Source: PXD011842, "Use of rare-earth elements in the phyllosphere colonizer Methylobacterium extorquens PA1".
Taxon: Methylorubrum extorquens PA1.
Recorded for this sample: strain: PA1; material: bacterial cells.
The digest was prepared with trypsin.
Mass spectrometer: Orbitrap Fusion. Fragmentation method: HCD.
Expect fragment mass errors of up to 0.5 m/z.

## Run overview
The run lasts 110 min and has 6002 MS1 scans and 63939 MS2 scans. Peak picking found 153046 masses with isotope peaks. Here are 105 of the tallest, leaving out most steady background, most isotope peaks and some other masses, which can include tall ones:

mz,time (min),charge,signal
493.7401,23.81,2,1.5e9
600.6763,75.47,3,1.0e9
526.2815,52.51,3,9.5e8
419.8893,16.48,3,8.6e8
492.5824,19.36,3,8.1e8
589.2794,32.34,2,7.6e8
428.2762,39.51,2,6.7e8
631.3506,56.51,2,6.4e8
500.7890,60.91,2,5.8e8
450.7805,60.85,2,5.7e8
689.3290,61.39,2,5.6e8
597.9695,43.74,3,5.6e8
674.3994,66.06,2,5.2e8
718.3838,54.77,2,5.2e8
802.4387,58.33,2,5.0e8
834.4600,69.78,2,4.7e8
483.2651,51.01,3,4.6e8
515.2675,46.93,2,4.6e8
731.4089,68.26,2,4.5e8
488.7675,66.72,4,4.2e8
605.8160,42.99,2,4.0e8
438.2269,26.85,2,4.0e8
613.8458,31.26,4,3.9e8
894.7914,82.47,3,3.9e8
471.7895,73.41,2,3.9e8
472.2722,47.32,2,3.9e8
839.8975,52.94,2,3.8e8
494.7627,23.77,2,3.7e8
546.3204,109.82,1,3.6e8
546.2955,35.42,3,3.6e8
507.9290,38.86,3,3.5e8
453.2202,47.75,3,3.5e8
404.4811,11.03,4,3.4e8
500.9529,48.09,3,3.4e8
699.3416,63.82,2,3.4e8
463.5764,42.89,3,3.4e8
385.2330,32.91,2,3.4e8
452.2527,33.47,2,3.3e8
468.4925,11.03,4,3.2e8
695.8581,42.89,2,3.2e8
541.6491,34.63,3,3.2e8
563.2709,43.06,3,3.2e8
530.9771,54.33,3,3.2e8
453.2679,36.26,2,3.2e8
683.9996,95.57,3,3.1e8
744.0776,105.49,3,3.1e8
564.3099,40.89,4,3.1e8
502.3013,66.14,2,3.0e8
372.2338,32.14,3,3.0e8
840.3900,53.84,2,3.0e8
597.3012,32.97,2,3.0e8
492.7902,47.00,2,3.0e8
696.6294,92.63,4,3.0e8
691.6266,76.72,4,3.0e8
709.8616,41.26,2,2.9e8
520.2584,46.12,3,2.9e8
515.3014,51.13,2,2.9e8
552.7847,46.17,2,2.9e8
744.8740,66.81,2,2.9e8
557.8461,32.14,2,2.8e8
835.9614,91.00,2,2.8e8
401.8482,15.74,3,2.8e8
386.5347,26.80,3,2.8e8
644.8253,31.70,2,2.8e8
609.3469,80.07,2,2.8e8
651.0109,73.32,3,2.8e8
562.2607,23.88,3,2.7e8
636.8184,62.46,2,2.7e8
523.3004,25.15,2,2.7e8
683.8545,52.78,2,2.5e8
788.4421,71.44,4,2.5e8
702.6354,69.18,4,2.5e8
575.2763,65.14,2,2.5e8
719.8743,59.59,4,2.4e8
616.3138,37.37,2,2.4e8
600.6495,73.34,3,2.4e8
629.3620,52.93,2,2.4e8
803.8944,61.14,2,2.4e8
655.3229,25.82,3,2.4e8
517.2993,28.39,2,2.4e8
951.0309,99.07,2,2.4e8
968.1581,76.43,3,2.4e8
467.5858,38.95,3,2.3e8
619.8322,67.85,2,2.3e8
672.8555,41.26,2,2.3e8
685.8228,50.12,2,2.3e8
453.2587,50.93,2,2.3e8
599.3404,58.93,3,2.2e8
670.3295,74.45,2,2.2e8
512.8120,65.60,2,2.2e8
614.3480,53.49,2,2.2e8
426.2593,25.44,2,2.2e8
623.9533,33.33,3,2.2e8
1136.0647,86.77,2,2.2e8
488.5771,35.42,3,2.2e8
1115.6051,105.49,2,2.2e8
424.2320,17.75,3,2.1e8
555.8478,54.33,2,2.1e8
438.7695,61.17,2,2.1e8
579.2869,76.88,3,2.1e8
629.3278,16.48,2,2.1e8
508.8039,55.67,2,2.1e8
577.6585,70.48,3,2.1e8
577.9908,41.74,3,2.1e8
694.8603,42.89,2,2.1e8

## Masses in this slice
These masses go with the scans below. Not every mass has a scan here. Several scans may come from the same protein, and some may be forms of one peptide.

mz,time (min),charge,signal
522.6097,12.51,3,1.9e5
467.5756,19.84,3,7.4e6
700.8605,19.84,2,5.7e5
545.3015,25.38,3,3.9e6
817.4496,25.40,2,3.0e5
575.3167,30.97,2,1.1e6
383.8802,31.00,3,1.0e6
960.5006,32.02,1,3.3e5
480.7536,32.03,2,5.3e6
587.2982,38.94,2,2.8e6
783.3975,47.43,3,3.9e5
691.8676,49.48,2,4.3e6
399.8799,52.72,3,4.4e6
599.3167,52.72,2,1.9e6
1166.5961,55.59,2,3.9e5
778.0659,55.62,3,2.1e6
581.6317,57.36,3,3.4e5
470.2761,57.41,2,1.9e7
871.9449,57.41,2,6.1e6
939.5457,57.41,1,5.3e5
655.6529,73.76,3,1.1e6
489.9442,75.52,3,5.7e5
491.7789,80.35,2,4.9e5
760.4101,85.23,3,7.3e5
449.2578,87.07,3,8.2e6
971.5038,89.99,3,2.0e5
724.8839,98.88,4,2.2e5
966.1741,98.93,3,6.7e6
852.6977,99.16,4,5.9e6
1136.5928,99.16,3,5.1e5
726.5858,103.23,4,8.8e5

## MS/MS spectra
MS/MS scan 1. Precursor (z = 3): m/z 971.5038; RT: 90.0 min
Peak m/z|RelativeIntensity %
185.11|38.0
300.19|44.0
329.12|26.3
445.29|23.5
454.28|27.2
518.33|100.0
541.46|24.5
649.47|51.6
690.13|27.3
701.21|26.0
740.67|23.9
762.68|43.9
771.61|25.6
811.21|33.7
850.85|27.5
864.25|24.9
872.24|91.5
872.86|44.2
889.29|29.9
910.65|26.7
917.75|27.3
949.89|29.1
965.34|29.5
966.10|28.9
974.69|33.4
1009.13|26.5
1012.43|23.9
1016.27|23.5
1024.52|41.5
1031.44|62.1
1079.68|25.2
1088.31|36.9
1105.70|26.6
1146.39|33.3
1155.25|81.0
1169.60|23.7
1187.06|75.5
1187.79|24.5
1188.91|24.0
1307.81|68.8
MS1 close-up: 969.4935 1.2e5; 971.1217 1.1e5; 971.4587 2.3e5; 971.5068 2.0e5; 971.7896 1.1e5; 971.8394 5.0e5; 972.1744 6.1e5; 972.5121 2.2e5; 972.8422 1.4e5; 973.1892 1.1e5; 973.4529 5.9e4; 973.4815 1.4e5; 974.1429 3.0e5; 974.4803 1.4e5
Annotation:
185.11 → b2
300.19 → b3
454.28 → b5
518.33 → y4
541.46 → b6
649.47 → y5
740.67 → b14^2
762.68 → y6
872.24 → y24^3
910.65 → y16^2
974.69 → y17^2
1024.52 → y8
1031.44 → y18^2
1187.06 → y21^2
Possible peptides:
- LADPGSPTLIQDRDGAPALYVLMPM(ox)RV, probability 0.85
- something else, probability 0.15
Source protein: Beta sliding clamp (BK022_04225, A0A1S1P3S5, Methylorubrum extorquens)

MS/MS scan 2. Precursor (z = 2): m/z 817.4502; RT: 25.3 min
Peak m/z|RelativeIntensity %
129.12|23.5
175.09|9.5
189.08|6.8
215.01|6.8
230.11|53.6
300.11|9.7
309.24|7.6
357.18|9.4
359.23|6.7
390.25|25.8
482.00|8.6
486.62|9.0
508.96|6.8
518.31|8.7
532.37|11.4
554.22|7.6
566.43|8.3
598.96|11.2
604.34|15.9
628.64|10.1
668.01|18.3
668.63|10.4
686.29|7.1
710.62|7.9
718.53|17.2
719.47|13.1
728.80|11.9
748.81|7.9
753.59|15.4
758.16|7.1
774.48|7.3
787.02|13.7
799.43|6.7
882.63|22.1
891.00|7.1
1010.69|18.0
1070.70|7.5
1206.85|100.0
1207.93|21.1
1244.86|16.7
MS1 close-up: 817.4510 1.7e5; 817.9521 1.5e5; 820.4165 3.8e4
Annotation:
175.09 → y1
300.11 → b3
390.25 → y4
668.01 → y12^2
718.53 → y13^2
753.59 → y7
882.63 → y8
1010.69 → y9
1206.85 → y11
1207.93 → y11 iso1
1244.86 → b11
Possible peptides:
- VVTKPVKEFTDSAGR, probability 0.99
Source protein: NYN domain-containing protein (BK022_10455, A0A1S1P6F0, Methylorubrum extorquens)

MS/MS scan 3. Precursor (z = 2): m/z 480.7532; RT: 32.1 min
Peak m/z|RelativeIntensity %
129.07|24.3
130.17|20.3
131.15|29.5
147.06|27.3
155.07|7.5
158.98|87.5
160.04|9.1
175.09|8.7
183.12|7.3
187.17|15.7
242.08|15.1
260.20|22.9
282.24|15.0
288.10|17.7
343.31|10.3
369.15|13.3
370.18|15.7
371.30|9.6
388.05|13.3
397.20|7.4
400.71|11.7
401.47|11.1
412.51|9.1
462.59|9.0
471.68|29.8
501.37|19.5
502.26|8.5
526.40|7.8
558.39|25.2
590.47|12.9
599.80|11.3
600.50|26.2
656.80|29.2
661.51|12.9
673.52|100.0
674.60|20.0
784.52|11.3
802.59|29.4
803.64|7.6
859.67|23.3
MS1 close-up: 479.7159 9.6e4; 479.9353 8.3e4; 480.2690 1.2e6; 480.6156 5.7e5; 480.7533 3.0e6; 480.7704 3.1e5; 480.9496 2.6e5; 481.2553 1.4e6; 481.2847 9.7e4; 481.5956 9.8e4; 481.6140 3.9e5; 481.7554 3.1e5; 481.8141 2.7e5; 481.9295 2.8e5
Annotation:
129.07 → y1-H2O
131.15 → a2
147.06 → y1
158.98 → b2
260.20 → y2 or a3
288.10 → b3
370.18 → y3-H2O
388.05 → y3
471.68 → prec-H2O^2
501.37 → y4
502.26 → y4 iso1
558.39 → y5
673.52 → y6
674.60 → y6 iso1
784.52 → y7-H2O
802.59 → y7
803.64 → y7 iso1
859.67 → y8
Possible peptides:
- TGEN(deam)GLQLK, probability 0.99
Source protein: Beta sliding clamp (BK022_04225, A0A1S1P3S5, Methylorubrum extorquens)

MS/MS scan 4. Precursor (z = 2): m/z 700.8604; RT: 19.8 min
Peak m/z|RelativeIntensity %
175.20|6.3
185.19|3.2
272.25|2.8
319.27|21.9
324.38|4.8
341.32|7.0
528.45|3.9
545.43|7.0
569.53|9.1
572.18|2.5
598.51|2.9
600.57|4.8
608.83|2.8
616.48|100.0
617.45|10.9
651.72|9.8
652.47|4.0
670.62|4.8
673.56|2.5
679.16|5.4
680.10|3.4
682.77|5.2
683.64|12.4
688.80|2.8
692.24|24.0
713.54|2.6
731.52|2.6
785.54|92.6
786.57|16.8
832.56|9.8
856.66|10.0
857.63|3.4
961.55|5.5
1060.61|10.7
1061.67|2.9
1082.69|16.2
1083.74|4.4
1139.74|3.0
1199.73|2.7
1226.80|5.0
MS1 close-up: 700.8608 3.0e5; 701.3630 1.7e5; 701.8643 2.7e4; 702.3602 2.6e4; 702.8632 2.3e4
Annotation:
175.20 → y1
185.19 → b2
319.27 → y3
324.38 → b3-NH3
341.32 → b3
528.45 → y5-NH3
545.43 → y5
569.53 → b5
598.51 → y6-H2O
616.48 → y6
617.45 → y6 iso1
652.47 → b6-H2O
670.62 → b6
692.24 → prec-H2O^2
713.54 → y7-H2O
731.52 → y7
785.54 → b7
786.57 → b7 iso1
832.56 → y8
856.66 → b8
857.63 → b8 iso1
961.55 → y9
1060.61 → y10
1061.67 → y10 iso1
1082.69 → b10
1083.74 → b10 iso1
1139.74 → b11
1199.73 → y11-NH3
1226.80 → b12
Possible peptides:
- LARVETDAPEGSR, probability 0.99
Source protein: Beta sliding clamp (BK022_04225, A0A1S1P3S5, Methylorubrum extorquens)

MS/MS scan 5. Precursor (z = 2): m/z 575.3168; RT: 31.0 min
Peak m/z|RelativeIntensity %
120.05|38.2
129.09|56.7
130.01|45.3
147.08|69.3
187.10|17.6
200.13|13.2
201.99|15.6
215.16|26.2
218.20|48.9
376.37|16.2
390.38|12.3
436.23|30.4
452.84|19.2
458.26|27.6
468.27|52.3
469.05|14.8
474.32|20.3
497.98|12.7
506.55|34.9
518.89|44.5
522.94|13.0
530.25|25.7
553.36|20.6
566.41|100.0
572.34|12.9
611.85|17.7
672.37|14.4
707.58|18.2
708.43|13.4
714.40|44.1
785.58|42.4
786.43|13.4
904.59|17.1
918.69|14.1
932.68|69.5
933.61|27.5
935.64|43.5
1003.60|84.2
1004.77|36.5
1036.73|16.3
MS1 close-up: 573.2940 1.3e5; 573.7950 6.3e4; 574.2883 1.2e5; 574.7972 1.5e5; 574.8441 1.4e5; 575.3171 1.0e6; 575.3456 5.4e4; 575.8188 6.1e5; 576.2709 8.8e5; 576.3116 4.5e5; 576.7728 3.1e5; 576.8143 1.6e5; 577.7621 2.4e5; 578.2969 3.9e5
Annotation:
120.05 → Imm-F
129.09 → y1-H2O
147.08 → y1
187.10 → a2
200.13 → y2-H2O
215.16 → b2
218.20 → y2
436.23 → y4
468.27 → y8^2
518.89 → y9^2
566.41 → prec-H2O^2
707.58 → y6
714.40 → b6
785.58 → b7
786.43 → b7 iso1
904.59 → a8
932.68 → b8
933.61 → b8 iso1
935.64 → y8
1003.60 → b9
1004.77 → b9 iso1
1036.73 → y9
Possible peptides:
- LTVERDAFAK, probability 0.99
Source protein: Beta sliding clamp (BK022_04225, A0A1S1P3S5, Methylorubrum extorquens)

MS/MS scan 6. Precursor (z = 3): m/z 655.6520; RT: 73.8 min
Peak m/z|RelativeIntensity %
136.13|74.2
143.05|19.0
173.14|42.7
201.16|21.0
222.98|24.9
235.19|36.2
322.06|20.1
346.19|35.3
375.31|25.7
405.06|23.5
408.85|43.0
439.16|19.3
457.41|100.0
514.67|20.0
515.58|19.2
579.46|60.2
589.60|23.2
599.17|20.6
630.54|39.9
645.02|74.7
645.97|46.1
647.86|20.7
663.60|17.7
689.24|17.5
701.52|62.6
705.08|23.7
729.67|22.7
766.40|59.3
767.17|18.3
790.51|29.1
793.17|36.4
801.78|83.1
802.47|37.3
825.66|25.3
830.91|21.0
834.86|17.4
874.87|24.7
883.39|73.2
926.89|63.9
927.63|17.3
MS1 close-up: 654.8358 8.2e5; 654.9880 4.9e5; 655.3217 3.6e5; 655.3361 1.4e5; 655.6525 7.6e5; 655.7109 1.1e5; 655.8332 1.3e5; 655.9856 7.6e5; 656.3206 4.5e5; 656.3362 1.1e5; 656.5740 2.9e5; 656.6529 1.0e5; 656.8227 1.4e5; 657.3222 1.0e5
Annotation:
136.13 → Imm-Y
173.14 → a2
201.16 → b2
346.19 → b3-H2O
457.41 → y8^2
514.67 → y9^2
579.46 → y10^2
630.54 → y5
645.02 → y11^2
701.52 → y12^2
790.51 → b7-H2O
801.78 → y14^2
883.39 → y15^2
926.89 → y16^2
Possible peptides:
- LSYAEIMEDAPDLGRER, probability 0.99
Source protein: Flagellar FlaF family protein (Mchl_0697, B7KZ88, Methylorubrum extorquens)

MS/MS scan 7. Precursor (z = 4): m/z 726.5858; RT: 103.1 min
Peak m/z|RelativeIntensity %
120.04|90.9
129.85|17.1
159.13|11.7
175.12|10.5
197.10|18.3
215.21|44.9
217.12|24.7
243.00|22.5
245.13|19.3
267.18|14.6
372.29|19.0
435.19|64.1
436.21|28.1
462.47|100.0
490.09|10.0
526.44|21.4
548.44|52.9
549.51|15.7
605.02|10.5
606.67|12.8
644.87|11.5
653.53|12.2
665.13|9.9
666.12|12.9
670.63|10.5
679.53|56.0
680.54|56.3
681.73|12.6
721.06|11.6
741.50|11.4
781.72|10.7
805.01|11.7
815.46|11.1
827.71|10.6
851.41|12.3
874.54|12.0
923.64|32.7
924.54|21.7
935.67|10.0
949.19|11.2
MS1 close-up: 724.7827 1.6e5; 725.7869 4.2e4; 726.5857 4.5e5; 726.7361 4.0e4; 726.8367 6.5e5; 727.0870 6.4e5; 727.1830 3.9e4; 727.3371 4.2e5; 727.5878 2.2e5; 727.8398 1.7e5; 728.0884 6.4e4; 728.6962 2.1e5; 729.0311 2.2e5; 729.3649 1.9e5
Annotation: none made
Possible peptides: no reliable match

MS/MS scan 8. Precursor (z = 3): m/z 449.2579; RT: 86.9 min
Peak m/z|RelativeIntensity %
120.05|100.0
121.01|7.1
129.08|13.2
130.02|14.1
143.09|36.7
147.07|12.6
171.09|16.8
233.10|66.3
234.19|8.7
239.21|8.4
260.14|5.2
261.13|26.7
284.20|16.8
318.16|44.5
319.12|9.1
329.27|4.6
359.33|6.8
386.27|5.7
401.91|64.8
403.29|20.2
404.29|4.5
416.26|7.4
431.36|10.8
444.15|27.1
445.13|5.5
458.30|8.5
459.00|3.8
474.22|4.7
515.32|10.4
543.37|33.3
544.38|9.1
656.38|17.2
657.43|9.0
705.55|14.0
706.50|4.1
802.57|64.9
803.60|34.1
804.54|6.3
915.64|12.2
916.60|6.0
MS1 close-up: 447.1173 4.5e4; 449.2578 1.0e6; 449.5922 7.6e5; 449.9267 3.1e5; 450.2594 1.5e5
Annotation:
129.08 → y1-H2O
130.02 → b1
147.07 → y1
260.14 → y2
359.33 → a3
474.22 → b4
Possible peptides:
- (ac)-SEKSLTVGELLK, probability 0.50
- SEK(ac)SLTVGELLK, probability 0.05
- something else, probability 0.45
Too few site-determining ions to place the modification firmly.
Source protein: Uncharacterized protein (Mchl_0110, B7L1G8, Methylorubrum extorquens), if the peptide is right

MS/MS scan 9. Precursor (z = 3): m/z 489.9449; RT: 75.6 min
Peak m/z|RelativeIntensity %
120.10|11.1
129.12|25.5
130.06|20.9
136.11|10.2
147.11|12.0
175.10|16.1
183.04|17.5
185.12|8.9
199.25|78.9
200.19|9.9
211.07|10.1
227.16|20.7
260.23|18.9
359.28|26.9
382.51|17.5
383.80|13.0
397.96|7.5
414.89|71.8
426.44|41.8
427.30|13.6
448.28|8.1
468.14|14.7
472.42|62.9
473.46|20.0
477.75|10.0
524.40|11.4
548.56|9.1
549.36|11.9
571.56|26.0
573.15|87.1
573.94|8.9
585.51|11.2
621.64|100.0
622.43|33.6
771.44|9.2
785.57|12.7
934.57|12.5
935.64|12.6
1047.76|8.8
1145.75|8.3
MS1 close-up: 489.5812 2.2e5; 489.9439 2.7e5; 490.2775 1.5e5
Annotation:
129.12 → y1-H2O
136.11 → Imm-Y
147.11 → y1
199.25 → a2
227.16 → b2
260.23 → y2
382.51 → y9^3
414.89 → y10^3
448.28 → y4
468.14 → y7^2
524.40 → y8^2
573.15 → y9^2
585.51 → y5
621.64 → y10^2
771.44 → y6
934.57 → y7
1047.76 → y8
Possible peptides:
- LLPPLYWHGMLK, probability 0.99
Source protein: TIGR01244 family protein (BK022_01005, A0A1S1PAI0, Methylorubrum extorquens)

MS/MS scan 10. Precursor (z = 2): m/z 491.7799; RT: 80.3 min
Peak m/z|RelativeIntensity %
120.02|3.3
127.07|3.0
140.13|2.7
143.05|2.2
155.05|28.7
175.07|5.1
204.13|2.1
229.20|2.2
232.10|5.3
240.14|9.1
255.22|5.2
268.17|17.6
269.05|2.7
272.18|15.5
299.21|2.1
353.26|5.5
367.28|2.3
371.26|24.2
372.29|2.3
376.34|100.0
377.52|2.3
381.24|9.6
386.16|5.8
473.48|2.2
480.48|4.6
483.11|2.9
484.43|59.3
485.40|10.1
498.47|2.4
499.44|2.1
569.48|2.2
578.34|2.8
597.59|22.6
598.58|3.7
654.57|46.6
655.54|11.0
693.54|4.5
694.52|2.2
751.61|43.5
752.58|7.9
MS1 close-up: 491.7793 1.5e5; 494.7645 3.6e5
Annotation:
175.07 → y1
204.13 → a2
232.10 → b2
255.22 → y2-NH3
272.18 → y2
299.21 → y5^2
353.26 → y3-H2O
371.26 → y3
372.29 → y3 iso1
376.34 → y7^2
386.16 → b4
484.43 → y4
485.40 → y4 iso1
597.59 → y5
598.58 → y5 iso1
654.57 → y6
655.54 → y6 iso1
693.54 → b7-H2O
694.52 → b7-H2O iso1
751.61 → y7
752.58 → y7 iso1
Possible peptides:
- (carb)-GMPGIIVPR, probability 0.85
- something else, probability 0.15
Source protein: Beta sliding clamp (BK022_04225, A0A1S1P3S5, Methylorubrum extorquens)

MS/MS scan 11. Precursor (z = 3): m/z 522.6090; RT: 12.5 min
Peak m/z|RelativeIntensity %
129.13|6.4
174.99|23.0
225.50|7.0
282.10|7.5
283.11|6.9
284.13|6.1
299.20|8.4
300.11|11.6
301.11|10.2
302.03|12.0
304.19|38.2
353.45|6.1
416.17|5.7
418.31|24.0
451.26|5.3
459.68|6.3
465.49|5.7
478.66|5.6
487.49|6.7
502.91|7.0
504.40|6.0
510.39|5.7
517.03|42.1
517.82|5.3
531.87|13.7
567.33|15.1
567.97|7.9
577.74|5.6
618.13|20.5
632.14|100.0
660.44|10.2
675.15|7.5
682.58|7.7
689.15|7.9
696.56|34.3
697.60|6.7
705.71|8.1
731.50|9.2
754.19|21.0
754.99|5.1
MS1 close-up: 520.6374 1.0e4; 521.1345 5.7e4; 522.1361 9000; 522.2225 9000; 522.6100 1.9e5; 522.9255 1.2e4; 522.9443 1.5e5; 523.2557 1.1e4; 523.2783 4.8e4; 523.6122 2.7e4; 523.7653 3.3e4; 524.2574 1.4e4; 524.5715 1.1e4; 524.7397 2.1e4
Annotation:
129.13 → a1
174.99 → y1
304.19 → y2
418.31 → b8^2
504.40 → y4
517.03 → prec-H2O^3
531.87 → b11^2
567.33 → b12^2
632.14 → b13^2
660.44 → y6
696.56 → b14^2
705.71 → y14^2
731.50 → y7
Possible peptides:
- RGRPPAAEAGVAEER, probability 0.99
Source protein: Transcriptional regulator, TetR family (Mchl_3915, B7KYH6, Methylorubrum extorquens)

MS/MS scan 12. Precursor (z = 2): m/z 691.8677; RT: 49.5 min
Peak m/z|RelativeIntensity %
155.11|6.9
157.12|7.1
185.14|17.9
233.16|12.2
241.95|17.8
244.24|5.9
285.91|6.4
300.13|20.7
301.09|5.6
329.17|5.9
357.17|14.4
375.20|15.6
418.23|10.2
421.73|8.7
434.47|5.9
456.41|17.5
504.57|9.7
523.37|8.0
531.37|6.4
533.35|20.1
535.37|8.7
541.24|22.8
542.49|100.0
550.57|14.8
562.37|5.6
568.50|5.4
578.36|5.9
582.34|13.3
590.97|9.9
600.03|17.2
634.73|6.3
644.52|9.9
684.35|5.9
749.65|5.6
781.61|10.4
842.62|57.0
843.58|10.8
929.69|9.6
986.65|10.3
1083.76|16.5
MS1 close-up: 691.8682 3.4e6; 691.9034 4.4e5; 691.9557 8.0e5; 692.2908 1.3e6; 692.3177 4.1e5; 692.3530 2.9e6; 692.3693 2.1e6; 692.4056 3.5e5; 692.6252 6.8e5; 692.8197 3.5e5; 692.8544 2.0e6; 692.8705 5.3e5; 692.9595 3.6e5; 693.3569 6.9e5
Compared with scan 1, the neutral mass is about 1529.77 Da lighter. Shared peaks include scan 1's b2, b3 and b6. Moved by the same mass, divided by the ion's charge: scan 1's y21^2 to 421.73 (y7^2 here).
Annotation:
185.14 → b2
300.13 → b3
418.23 → y3
421.73 → y7^2
456.41 → y8-H2O^2
523.37 → b6-H2O
531.37 → y4
541.24 → b6
542.49 → y10^2
590.97 → y11-H2O^2
600.03 → y11^2
644.52 → y5
842.62 → y7
843.58 → y7 iso1
929.69 → y8
986.65 → y9
1083.76 → y10
Possible peptides:
- LADPGSPTLIQDR, probability 0.99
Source protein: Beta sliding clamp (BK022_04225, A0A1S1P3S5, Methylorubrum extorquens)

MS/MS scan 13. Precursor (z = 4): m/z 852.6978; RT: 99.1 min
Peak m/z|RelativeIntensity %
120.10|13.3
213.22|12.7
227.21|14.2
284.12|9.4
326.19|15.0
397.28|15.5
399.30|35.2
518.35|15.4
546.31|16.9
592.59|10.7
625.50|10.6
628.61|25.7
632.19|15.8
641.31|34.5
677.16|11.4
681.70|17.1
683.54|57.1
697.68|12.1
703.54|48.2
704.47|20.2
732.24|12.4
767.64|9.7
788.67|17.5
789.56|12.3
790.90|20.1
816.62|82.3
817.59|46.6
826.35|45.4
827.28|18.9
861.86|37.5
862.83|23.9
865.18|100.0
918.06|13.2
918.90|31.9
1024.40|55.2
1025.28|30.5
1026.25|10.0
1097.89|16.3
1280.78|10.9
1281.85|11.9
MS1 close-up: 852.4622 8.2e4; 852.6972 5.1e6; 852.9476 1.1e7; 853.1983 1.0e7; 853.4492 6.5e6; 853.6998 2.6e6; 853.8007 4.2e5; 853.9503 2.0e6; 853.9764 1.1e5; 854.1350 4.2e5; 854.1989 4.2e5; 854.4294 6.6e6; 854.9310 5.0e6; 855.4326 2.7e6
Annotation:
120.10 → Imm-F
227.21 → b2-NH3
592.59 → y11^2
628.61 → y6
641.31 → y12^2
681.70 → b13^2
697.68 → y13^2
703.54 → b7
704.47 → b7 iso1
732.24 → y21^3
790.90 → y15^2
816.62 → b8
817.59 → b8 iso1
826.35 → y16^2
861.86 → y17^2
865.18 → y25^3
918.06 → y18^2
1024.40 → y20^2
1097.89 → y21^2
1280.78 → y12
Possible peptides:
- SRFALGALPEGDFPDLAAGELPHSFAIPAAELK, probability 0.90
Source protein: Beta sliding clamp (BK022_04225, A0A1S1P3S5, Methylorubrum extorquens)

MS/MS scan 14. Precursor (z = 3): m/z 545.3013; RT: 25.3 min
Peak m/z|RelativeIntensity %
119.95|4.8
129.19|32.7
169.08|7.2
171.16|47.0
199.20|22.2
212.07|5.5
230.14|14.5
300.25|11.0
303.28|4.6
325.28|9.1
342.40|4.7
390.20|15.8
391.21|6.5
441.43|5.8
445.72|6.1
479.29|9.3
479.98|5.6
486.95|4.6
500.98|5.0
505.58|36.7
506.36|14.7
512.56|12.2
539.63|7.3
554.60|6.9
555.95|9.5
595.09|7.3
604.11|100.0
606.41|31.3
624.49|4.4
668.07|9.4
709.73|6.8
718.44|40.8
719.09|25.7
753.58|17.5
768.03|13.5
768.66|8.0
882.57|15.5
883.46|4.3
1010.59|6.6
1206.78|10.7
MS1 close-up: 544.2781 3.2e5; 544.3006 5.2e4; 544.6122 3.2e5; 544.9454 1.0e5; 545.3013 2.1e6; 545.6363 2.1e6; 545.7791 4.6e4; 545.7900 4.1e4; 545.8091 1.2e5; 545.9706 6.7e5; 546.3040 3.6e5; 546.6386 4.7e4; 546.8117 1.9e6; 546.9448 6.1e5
The same neutral mass as scan 2, in a different charge state and at about the same time. Shared peaks include scan 2's b3, y4, y7, y8, y9, y11, y12^2 and y13^2.
Annotation:
171.16 → a2
199.20 → b2
300.25 → b3
303.28 → y3
390.20 → y4
441.43 → b8^2
445.72 → y12^3
505.58 → y5
512.56 → y14^3
539.63 → prec-H2O^3
595.09 → y11-H2O^2
604.11 → y11^2
606.41 → y6
624.49 → b6
668.07 → y12^2
709.73 → y13-H2O^2
718.44 → y13^2
753.58 → y7
768.03 → y14^2
882.57 → y8
883.46 → y8 iso1
1010.59 → y9
1206.78 → y11
Possible peptides:
- VVTKPVKEFTDSAGR, probability 0.99
Source protein: NYN domain-containing protein (BK022_10455, A0A1S1P6F0, Methylorubrum extorquens)

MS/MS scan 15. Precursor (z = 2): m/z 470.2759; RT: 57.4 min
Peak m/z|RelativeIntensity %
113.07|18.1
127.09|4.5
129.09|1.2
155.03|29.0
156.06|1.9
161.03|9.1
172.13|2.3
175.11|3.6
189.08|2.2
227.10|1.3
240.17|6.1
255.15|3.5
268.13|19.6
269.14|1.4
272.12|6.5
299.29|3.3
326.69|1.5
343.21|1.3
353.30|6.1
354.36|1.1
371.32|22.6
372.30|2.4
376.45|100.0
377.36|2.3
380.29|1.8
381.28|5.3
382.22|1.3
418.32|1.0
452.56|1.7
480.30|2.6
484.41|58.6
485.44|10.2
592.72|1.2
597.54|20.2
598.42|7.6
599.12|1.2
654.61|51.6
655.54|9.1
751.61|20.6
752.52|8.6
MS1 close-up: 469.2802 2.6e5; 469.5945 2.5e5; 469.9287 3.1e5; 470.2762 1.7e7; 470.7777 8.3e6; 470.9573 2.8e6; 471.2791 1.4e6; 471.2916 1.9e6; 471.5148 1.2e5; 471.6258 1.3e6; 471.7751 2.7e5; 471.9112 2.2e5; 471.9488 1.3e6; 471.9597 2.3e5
Against scan 10, the neutral mass is about 43.01 Da lighter. Recurring here: scan 10's y2, y3, y4, y5, y5^2, y6, y7 and y7^2. Shifted by that mass: scan 10's b2 to 189.08.
Annotation:
161.03 → a2
175.11 → y1
189.08 → b2
255.15 → y2-NH3
268.13 → b3-H2O
272.12 → y2
299.29 → y5^2
353.30 → y3-H2O
371.32 → y3
372.30 → y3 iso1
376.45 → y7^2
484.41 → y4
485.44 → y4 iso1
597.54 → y5
598.42 → y5 iso1
654.61 → y6
655.54 → y6 iso1
751.61 → y7
752.52 → y7 iso1
Possible peptides:
- GMPGIIVPR, probability 0.99
Source protein: Beta sliding clamp (BK022_04225, A0A1S1P3S5, Methylorubrum extorquens)

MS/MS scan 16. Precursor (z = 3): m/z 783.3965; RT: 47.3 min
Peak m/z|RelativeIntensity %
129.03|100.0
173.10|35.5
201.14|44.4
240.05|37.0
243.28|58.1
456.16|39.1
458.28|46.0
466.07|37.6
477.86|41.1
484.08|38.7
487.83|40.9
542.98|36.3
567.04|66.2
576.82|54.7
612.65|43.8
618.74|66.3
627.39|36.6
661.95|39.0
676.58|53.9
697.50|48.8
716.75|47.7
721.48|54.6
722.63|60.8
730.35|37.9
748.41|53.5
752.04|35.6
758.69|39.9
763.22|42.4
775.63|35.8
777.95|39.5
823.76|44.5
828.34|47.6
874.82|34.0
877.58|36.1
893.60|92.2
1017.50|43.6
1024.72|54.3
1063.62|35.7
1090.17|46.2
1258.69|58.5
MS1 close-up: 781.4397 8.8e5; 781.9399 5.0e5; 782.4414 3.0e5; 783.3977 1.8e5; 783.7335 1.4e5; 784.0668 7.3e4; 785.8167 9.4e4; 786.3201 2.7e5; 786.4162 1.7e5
Annotation:
576.82 → b11^2
627.39 → b12^2
721.48 → y6
763.22 → y14^2
Possible peptides:
- KLPEGAQVSLETSGETGQM(ox)TIR, probability 0.60
- something else, probability 0.40
Source protein: Beta sliding clamp (BK022_04225, A0A1S1P3S5, Methylorubrum extorquens), if the peptide is right

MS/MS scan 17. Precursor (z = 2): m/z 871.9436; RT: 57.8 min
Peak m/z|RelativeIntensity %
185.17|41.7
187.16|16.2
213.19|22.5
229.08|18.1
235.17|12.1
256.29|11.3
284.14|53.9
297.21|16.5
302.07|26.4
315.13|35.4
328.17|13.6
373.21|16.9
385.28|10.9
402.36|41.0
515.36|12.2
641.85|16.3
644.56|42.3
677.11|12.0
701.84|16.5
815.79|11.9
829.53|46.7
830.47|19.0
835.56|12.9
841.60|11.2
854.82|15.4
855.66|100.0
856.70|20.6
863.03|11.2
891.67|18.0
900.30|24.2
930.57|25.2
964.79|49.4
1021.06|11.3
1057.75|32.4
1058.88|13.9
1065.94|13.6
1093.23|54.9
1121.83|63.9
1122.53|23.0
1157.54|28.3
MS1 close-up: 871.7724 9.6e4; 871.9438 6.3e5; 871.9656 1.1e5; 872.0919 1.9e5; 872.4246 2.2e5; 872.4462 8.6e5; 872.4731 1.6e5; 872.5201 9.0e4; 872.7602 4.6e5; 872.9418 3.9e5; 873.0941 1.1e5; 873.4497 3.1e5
Annotation:
185.17 → a2
213.19 → b2
297.21 → y3-H2O
315.13 → y3
328.17 → b3
385.28 → y4-NH3
402.36 → y4
515.36 → y5
644.56 → y6
815.79 → y16^2
863.03 → prec-H2O^2
1057.75 → y10
1058.88 → y10 iso1
Possible peptides:
- LVDDGGESVQVELSPAK, probability 0.99
Source protein: Beta sliding clamp (BK022_04225, A0A1S1P3S5, Methylorubrum extorquens)

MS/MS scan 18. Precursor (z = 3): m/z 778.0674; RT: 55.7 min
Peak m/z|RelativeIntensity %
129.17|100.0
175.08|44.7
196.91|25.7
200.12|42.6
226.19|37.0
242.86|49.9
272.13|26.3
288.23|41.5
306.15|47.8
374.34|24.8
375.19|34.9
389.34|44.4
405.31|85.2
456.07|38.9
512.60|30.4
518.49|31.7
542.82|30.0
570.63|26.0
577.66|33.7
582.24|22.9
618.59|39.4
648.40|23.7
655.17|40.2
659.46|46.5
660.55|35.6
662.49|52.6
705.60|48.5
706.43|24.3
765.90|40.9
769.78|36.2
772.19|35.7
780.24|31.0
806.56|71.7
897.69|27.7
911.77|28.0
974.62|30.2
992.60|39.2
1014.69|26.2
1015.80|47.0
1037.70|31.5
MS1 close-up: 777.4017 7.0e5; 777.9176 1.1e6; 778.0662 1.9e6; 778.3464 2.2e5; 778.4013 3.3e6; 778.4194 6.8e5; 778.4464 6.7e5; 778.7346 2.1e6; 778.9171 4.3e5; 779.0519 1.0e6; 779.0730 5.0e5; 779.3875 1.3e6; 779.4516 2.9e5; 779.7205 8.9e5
Annotation:
175.08 → y1
288.23 → y2
389.34 → y3
456.07 → b9^2
512.60 → b10^2
582.24 → y11-H2O^2 or y11-NH3^2
648.40 → y5
705.60 → y6
772.19 → prec-H2O^3
806.56 → y7
992.60 → y9
Possible peptides:
- KLPEGAQVSLETSGETGQMTIR, probability 0.90
Source protein: Beta sliding clamp (BK022_04225, A0A1S1P3S5, Methylorubrum extorquens)

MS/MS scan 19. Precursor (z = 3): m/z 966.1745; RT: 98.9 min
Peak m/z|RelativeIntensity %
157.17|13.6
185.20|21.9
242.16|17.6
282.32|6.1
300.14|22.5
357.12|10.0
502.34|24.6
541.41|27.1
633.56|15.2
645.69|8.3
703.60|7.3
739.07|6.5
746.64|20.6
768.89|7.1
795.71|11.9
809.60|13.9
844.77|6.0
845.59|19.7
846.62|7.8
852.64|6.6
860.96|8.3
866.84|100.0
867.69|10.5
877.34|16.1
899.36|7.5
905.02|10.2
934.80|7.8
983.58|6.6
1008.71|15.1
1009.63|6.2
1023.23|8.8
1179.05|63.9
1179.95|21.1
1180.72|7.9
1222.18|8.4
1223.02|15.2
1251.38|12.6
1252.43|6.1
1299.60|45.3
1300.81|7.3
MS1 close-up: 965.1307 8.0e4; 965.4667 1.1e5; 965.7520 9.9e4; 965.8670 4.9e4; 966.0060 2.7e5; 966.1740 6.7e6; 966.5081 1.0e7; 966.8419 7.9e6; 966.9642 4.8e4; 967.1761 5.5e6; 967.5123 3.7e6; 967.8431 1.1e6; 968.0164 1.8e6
Relative to scan 1, this peptide measures about 15.99 Da lighter. Recurring here: that scan's b2, b3 and b6. Shifted by that mass, divided by the ion's charge: scan 1's y4 to 502.34, y5 to 633.56, y6 to 746.64, y8 to 1008.71, y18^2 to 1023.23.
Annotation:
157.17 → a2
185.20 → b2
282.32 → b3-H2O
300.14 → b3
502.34 → y4
541.41 → b6
633.56 → y5
645.69 → y11^2
746.64 → y6
768.89 → b15^2
795.71 → b16-H2O^2
845.59 → y7
846.62 → y7 iso1
852.64 → b9
866.84 → y24^3
905.02 → y25^3
1008.71 → y8
1009.63 → y8 iso1
1023.23 → y18^2
1179.05 → y21^2
1222.18 → y22^2
1299.60 → y24^2
Possible peptides:
- LADPGSPTLIQDRDGAPALYVLMPMRV, probability 0.99
Source protein: Beta sliding clamp (BK022_04225, A0A1S1P3S5, Methylorubrum extorquens)

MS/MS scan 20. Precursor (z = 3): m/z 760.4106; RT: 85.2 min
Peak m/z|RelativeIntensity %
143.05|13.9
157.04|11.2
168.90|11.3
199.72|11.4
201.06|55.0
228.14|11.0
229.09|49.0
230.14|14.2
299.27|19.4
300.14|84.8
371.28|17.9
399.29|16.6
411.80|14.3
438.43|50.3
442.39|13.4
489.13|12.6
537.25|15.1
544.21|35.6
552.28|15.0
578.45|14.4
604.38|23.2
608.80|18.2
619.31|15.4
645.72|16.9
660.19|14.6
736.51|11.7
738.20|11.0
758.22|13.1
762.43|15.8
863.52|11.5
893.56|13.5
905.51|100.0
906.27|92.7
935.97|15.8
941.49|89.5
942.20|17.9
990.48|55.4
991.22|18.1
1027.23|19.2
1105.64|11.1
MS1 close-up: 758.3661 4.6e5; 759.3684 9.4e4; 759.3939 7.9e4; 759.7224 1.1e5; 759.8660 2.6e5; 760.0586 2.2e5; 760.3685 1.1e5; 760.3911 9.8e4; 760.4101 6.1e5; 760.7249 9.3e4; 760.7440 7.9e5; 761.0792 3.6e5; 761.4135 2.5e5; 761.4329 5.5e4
Annotation:
157.04 → y1-H2O
201.06 → a2
229.09 → b2
300.14 → b3
399.29 → b4
438.43 → y9^2
537.25 → y5
552.28 → y11^2
736.51 → y14^2
905.51 → y17^2
941.49 → y18^2
942.20 → b19-H2O^2
990.48 → y19^2
Possible peptides:
- DLAVAPQIRPDDIPAVASAGFR, probability 0.90
Source protein: TIGR01244 family protein (BK022_01005, A0A1S1PAI0, Methylorubrum extorquens)

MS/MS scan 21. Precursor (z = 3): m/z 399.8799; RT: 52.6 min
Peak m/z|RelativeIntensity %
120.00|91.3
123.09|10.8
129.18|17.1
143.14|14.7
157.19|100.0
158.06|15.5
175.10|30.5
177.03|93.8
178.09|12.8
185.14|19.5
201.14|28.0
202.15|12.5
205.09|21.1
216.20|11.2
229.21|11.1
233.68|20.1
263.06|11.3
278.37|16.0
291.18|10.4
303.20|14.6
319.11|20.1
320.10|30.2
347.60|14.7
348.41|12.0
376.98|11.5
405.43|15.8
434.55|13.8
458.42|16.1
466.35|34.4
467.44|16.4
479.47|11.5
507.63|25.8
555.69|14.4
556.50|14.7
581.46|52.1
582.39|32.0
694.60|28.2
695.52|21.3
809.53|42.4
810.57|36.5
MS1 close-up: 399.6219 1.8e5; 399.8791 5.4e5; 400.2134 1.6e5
Annotation:
120.00 → Imm-F
157.19 → a2 or y1-H2O
175.10 → y1
185.14 → b2
233.68 → y3^2
303.20 → y2
405.43 → y6^2
466.35 → y3
507.63 → y8^2
581.46 → y4
694.60 → y5
809.53 → y6
Possible peptides:
- ALGFDIDYKR, probability 0.99
Source protein: NYN domain-containing protein (BK022_10455, A0A1S1P6F0, Methylorubrum extorquens)

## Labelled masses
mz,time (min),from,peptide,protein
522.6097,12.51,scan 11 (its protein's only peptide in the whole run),RGRPPAAEAGVAEER,"Transcriptional regulator, TetR family (B7KYH6) (rests on one peptide)"
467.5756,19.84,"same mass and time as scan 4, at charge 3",LARVETDAPEGSR,Beta sliding clamp (A0A1S1P3S5)
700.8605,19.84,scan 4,LARVETDAPEGSR,Beta sliding clamp (A0A1S1P3S5)
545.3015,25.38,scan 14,VVTKPVKEFTDSAGR,NYN domain-containing protein (A0A1S1P6F0)
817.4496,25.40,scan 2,VVTKPVKEFTDSAGR,NYN domain-containing protein (A0A1S1P6F0)
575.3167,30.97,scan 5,LTVERDAFAK,Beta sliding clamp (A0A1S1P3S5)
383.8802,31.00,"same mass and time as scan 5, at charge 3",LTVERDAFAK,Beta sliding clamp (A0A1S1P3S5)
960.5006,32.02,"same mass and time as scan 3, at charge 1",TGEN(deam)GLQLK,Beta sliding clamp (A0A1S1P3S5)
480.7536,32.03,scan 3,TGEN(deam)GLQLK,Beta sliding clamp (A0A1S1P3S5)
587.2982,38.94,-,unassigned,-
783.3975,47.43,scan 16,KLPEGAQVSLETSGETGQM(ox)TIR (uncertain),"Beta sliding clamp (A0A1S1P3S5), if the peptide is right"
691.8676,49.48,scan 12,LADPGSPTLIQDR,Beta sliding clamp (A0A1S1P3S5)
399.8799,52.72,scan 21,ALGFDIDYKR,NYN domain-containing protein (A0A1S1P6F0)
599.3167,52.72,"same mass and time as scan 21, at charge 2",ALGFDIDYKR,NYN domain-containing protein (A0A1S1P6F0)
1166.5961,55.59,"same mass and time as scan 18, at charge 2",KLPEGAQVSLETSGETGQMTIR,Beta sliding clamp (A0A1S1P3S5)
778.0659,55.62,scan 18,KLPEGAQVSLETSGETGQMTIR,Beta sliding clamp (A0A1S1P3S5)
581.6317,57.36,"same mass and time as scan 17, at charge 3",LVDDGGESVQVELSPAK,Beta sliding clamp (A0A1S1P3S5)
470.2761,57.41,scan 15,GMPGIIVPR,Beta sliding clamp (A0A1S1P3S5)
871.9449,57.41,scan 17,LVDDGGESVQVELSPAK,Beta sliding clamp (A0A1S1P3S5)
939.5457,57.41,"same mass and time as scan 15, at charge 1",GMPGIIVPR,Beta sliding clamp (A0A1S1P3S5)
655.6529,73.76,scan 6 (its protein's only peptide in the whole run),LSYAEIMEDAPDLGRER,Flagellar FlaF family protein (B7KZ88) (rests on one peptide)
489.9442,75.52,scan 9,LLPPLYWHGMLK,TIGR01244 family protein (A0A1S1PAI0)
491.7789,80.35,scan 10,(carb)-GMPGIIVPR,Beta sliding clamp (A0A1S1P3S5)
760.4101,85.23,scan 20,DLAVAPQIRPDDIPAVASAGFR,TIGR01244 family protein (A0A1S1PAI0)
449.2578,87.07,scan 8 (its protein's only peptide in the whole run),(ac)-SEKSLTVGELLK (uncertain),"Uncharacterized protein (B7L1G8), if the peptide is right (rests on one peptide)"
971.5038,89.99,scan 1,LADPGSPTLIQDRDGAPALYVLMPM(ox)RV,Beta sliding clamp (A0A1S1P3S5)
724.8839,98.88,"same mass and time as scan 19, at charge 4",LADPGSPTLIQDRDGAPALYVLMPMRV,Beta sliding clamp (A0A1S1P3S5)
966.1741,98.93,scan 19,LADPGSPTLIQDRDGAPALYVLMPMRV,Beta sliding clamp (A0A1S1P3S5)
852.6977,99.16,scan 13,SRFALGALPEGDFPDLAAGELPHSFAIPAAELK,Beta sliding clamp (A0A1S1P3S5)
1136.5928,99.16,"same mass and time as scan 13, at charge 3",SRFALGALPEGDFPDLAAGELPHSFAIPAAELK,Beta sliding clamp (A0A1S1P3S5)
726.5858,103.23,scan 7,unassigned,-

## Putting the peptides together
- Scans 1, 3, 4, 5, 10, 12, 13, 15, 17, 18 and 19: 9 peptides of Beta sliding clamp (BK022_04225, A0A1S1P3S5, Methylorubrum extorquens). These scans cover residues 37-45, 80-101, 105-137, 182-203, 212-228, 263-272 and 347-373 of its 373 residues. Scan 16 may belong here too.
- Scans 2, 14 and 21: 2 peptides of NYN domain-containing protein (BK022_10455, A0A1S1P6F0, Methylorubrum extorquens). These scans cover residues 22-31 and 74-88 of its 218 residues.
- Scans 9 and 20: 2 peptides of TIGR01244 family protein (BK022_01005, A0A1S1PAI0, Methylorubrum extorquens). These scans cover residues 9-30 and 534-545 of its 557 residues.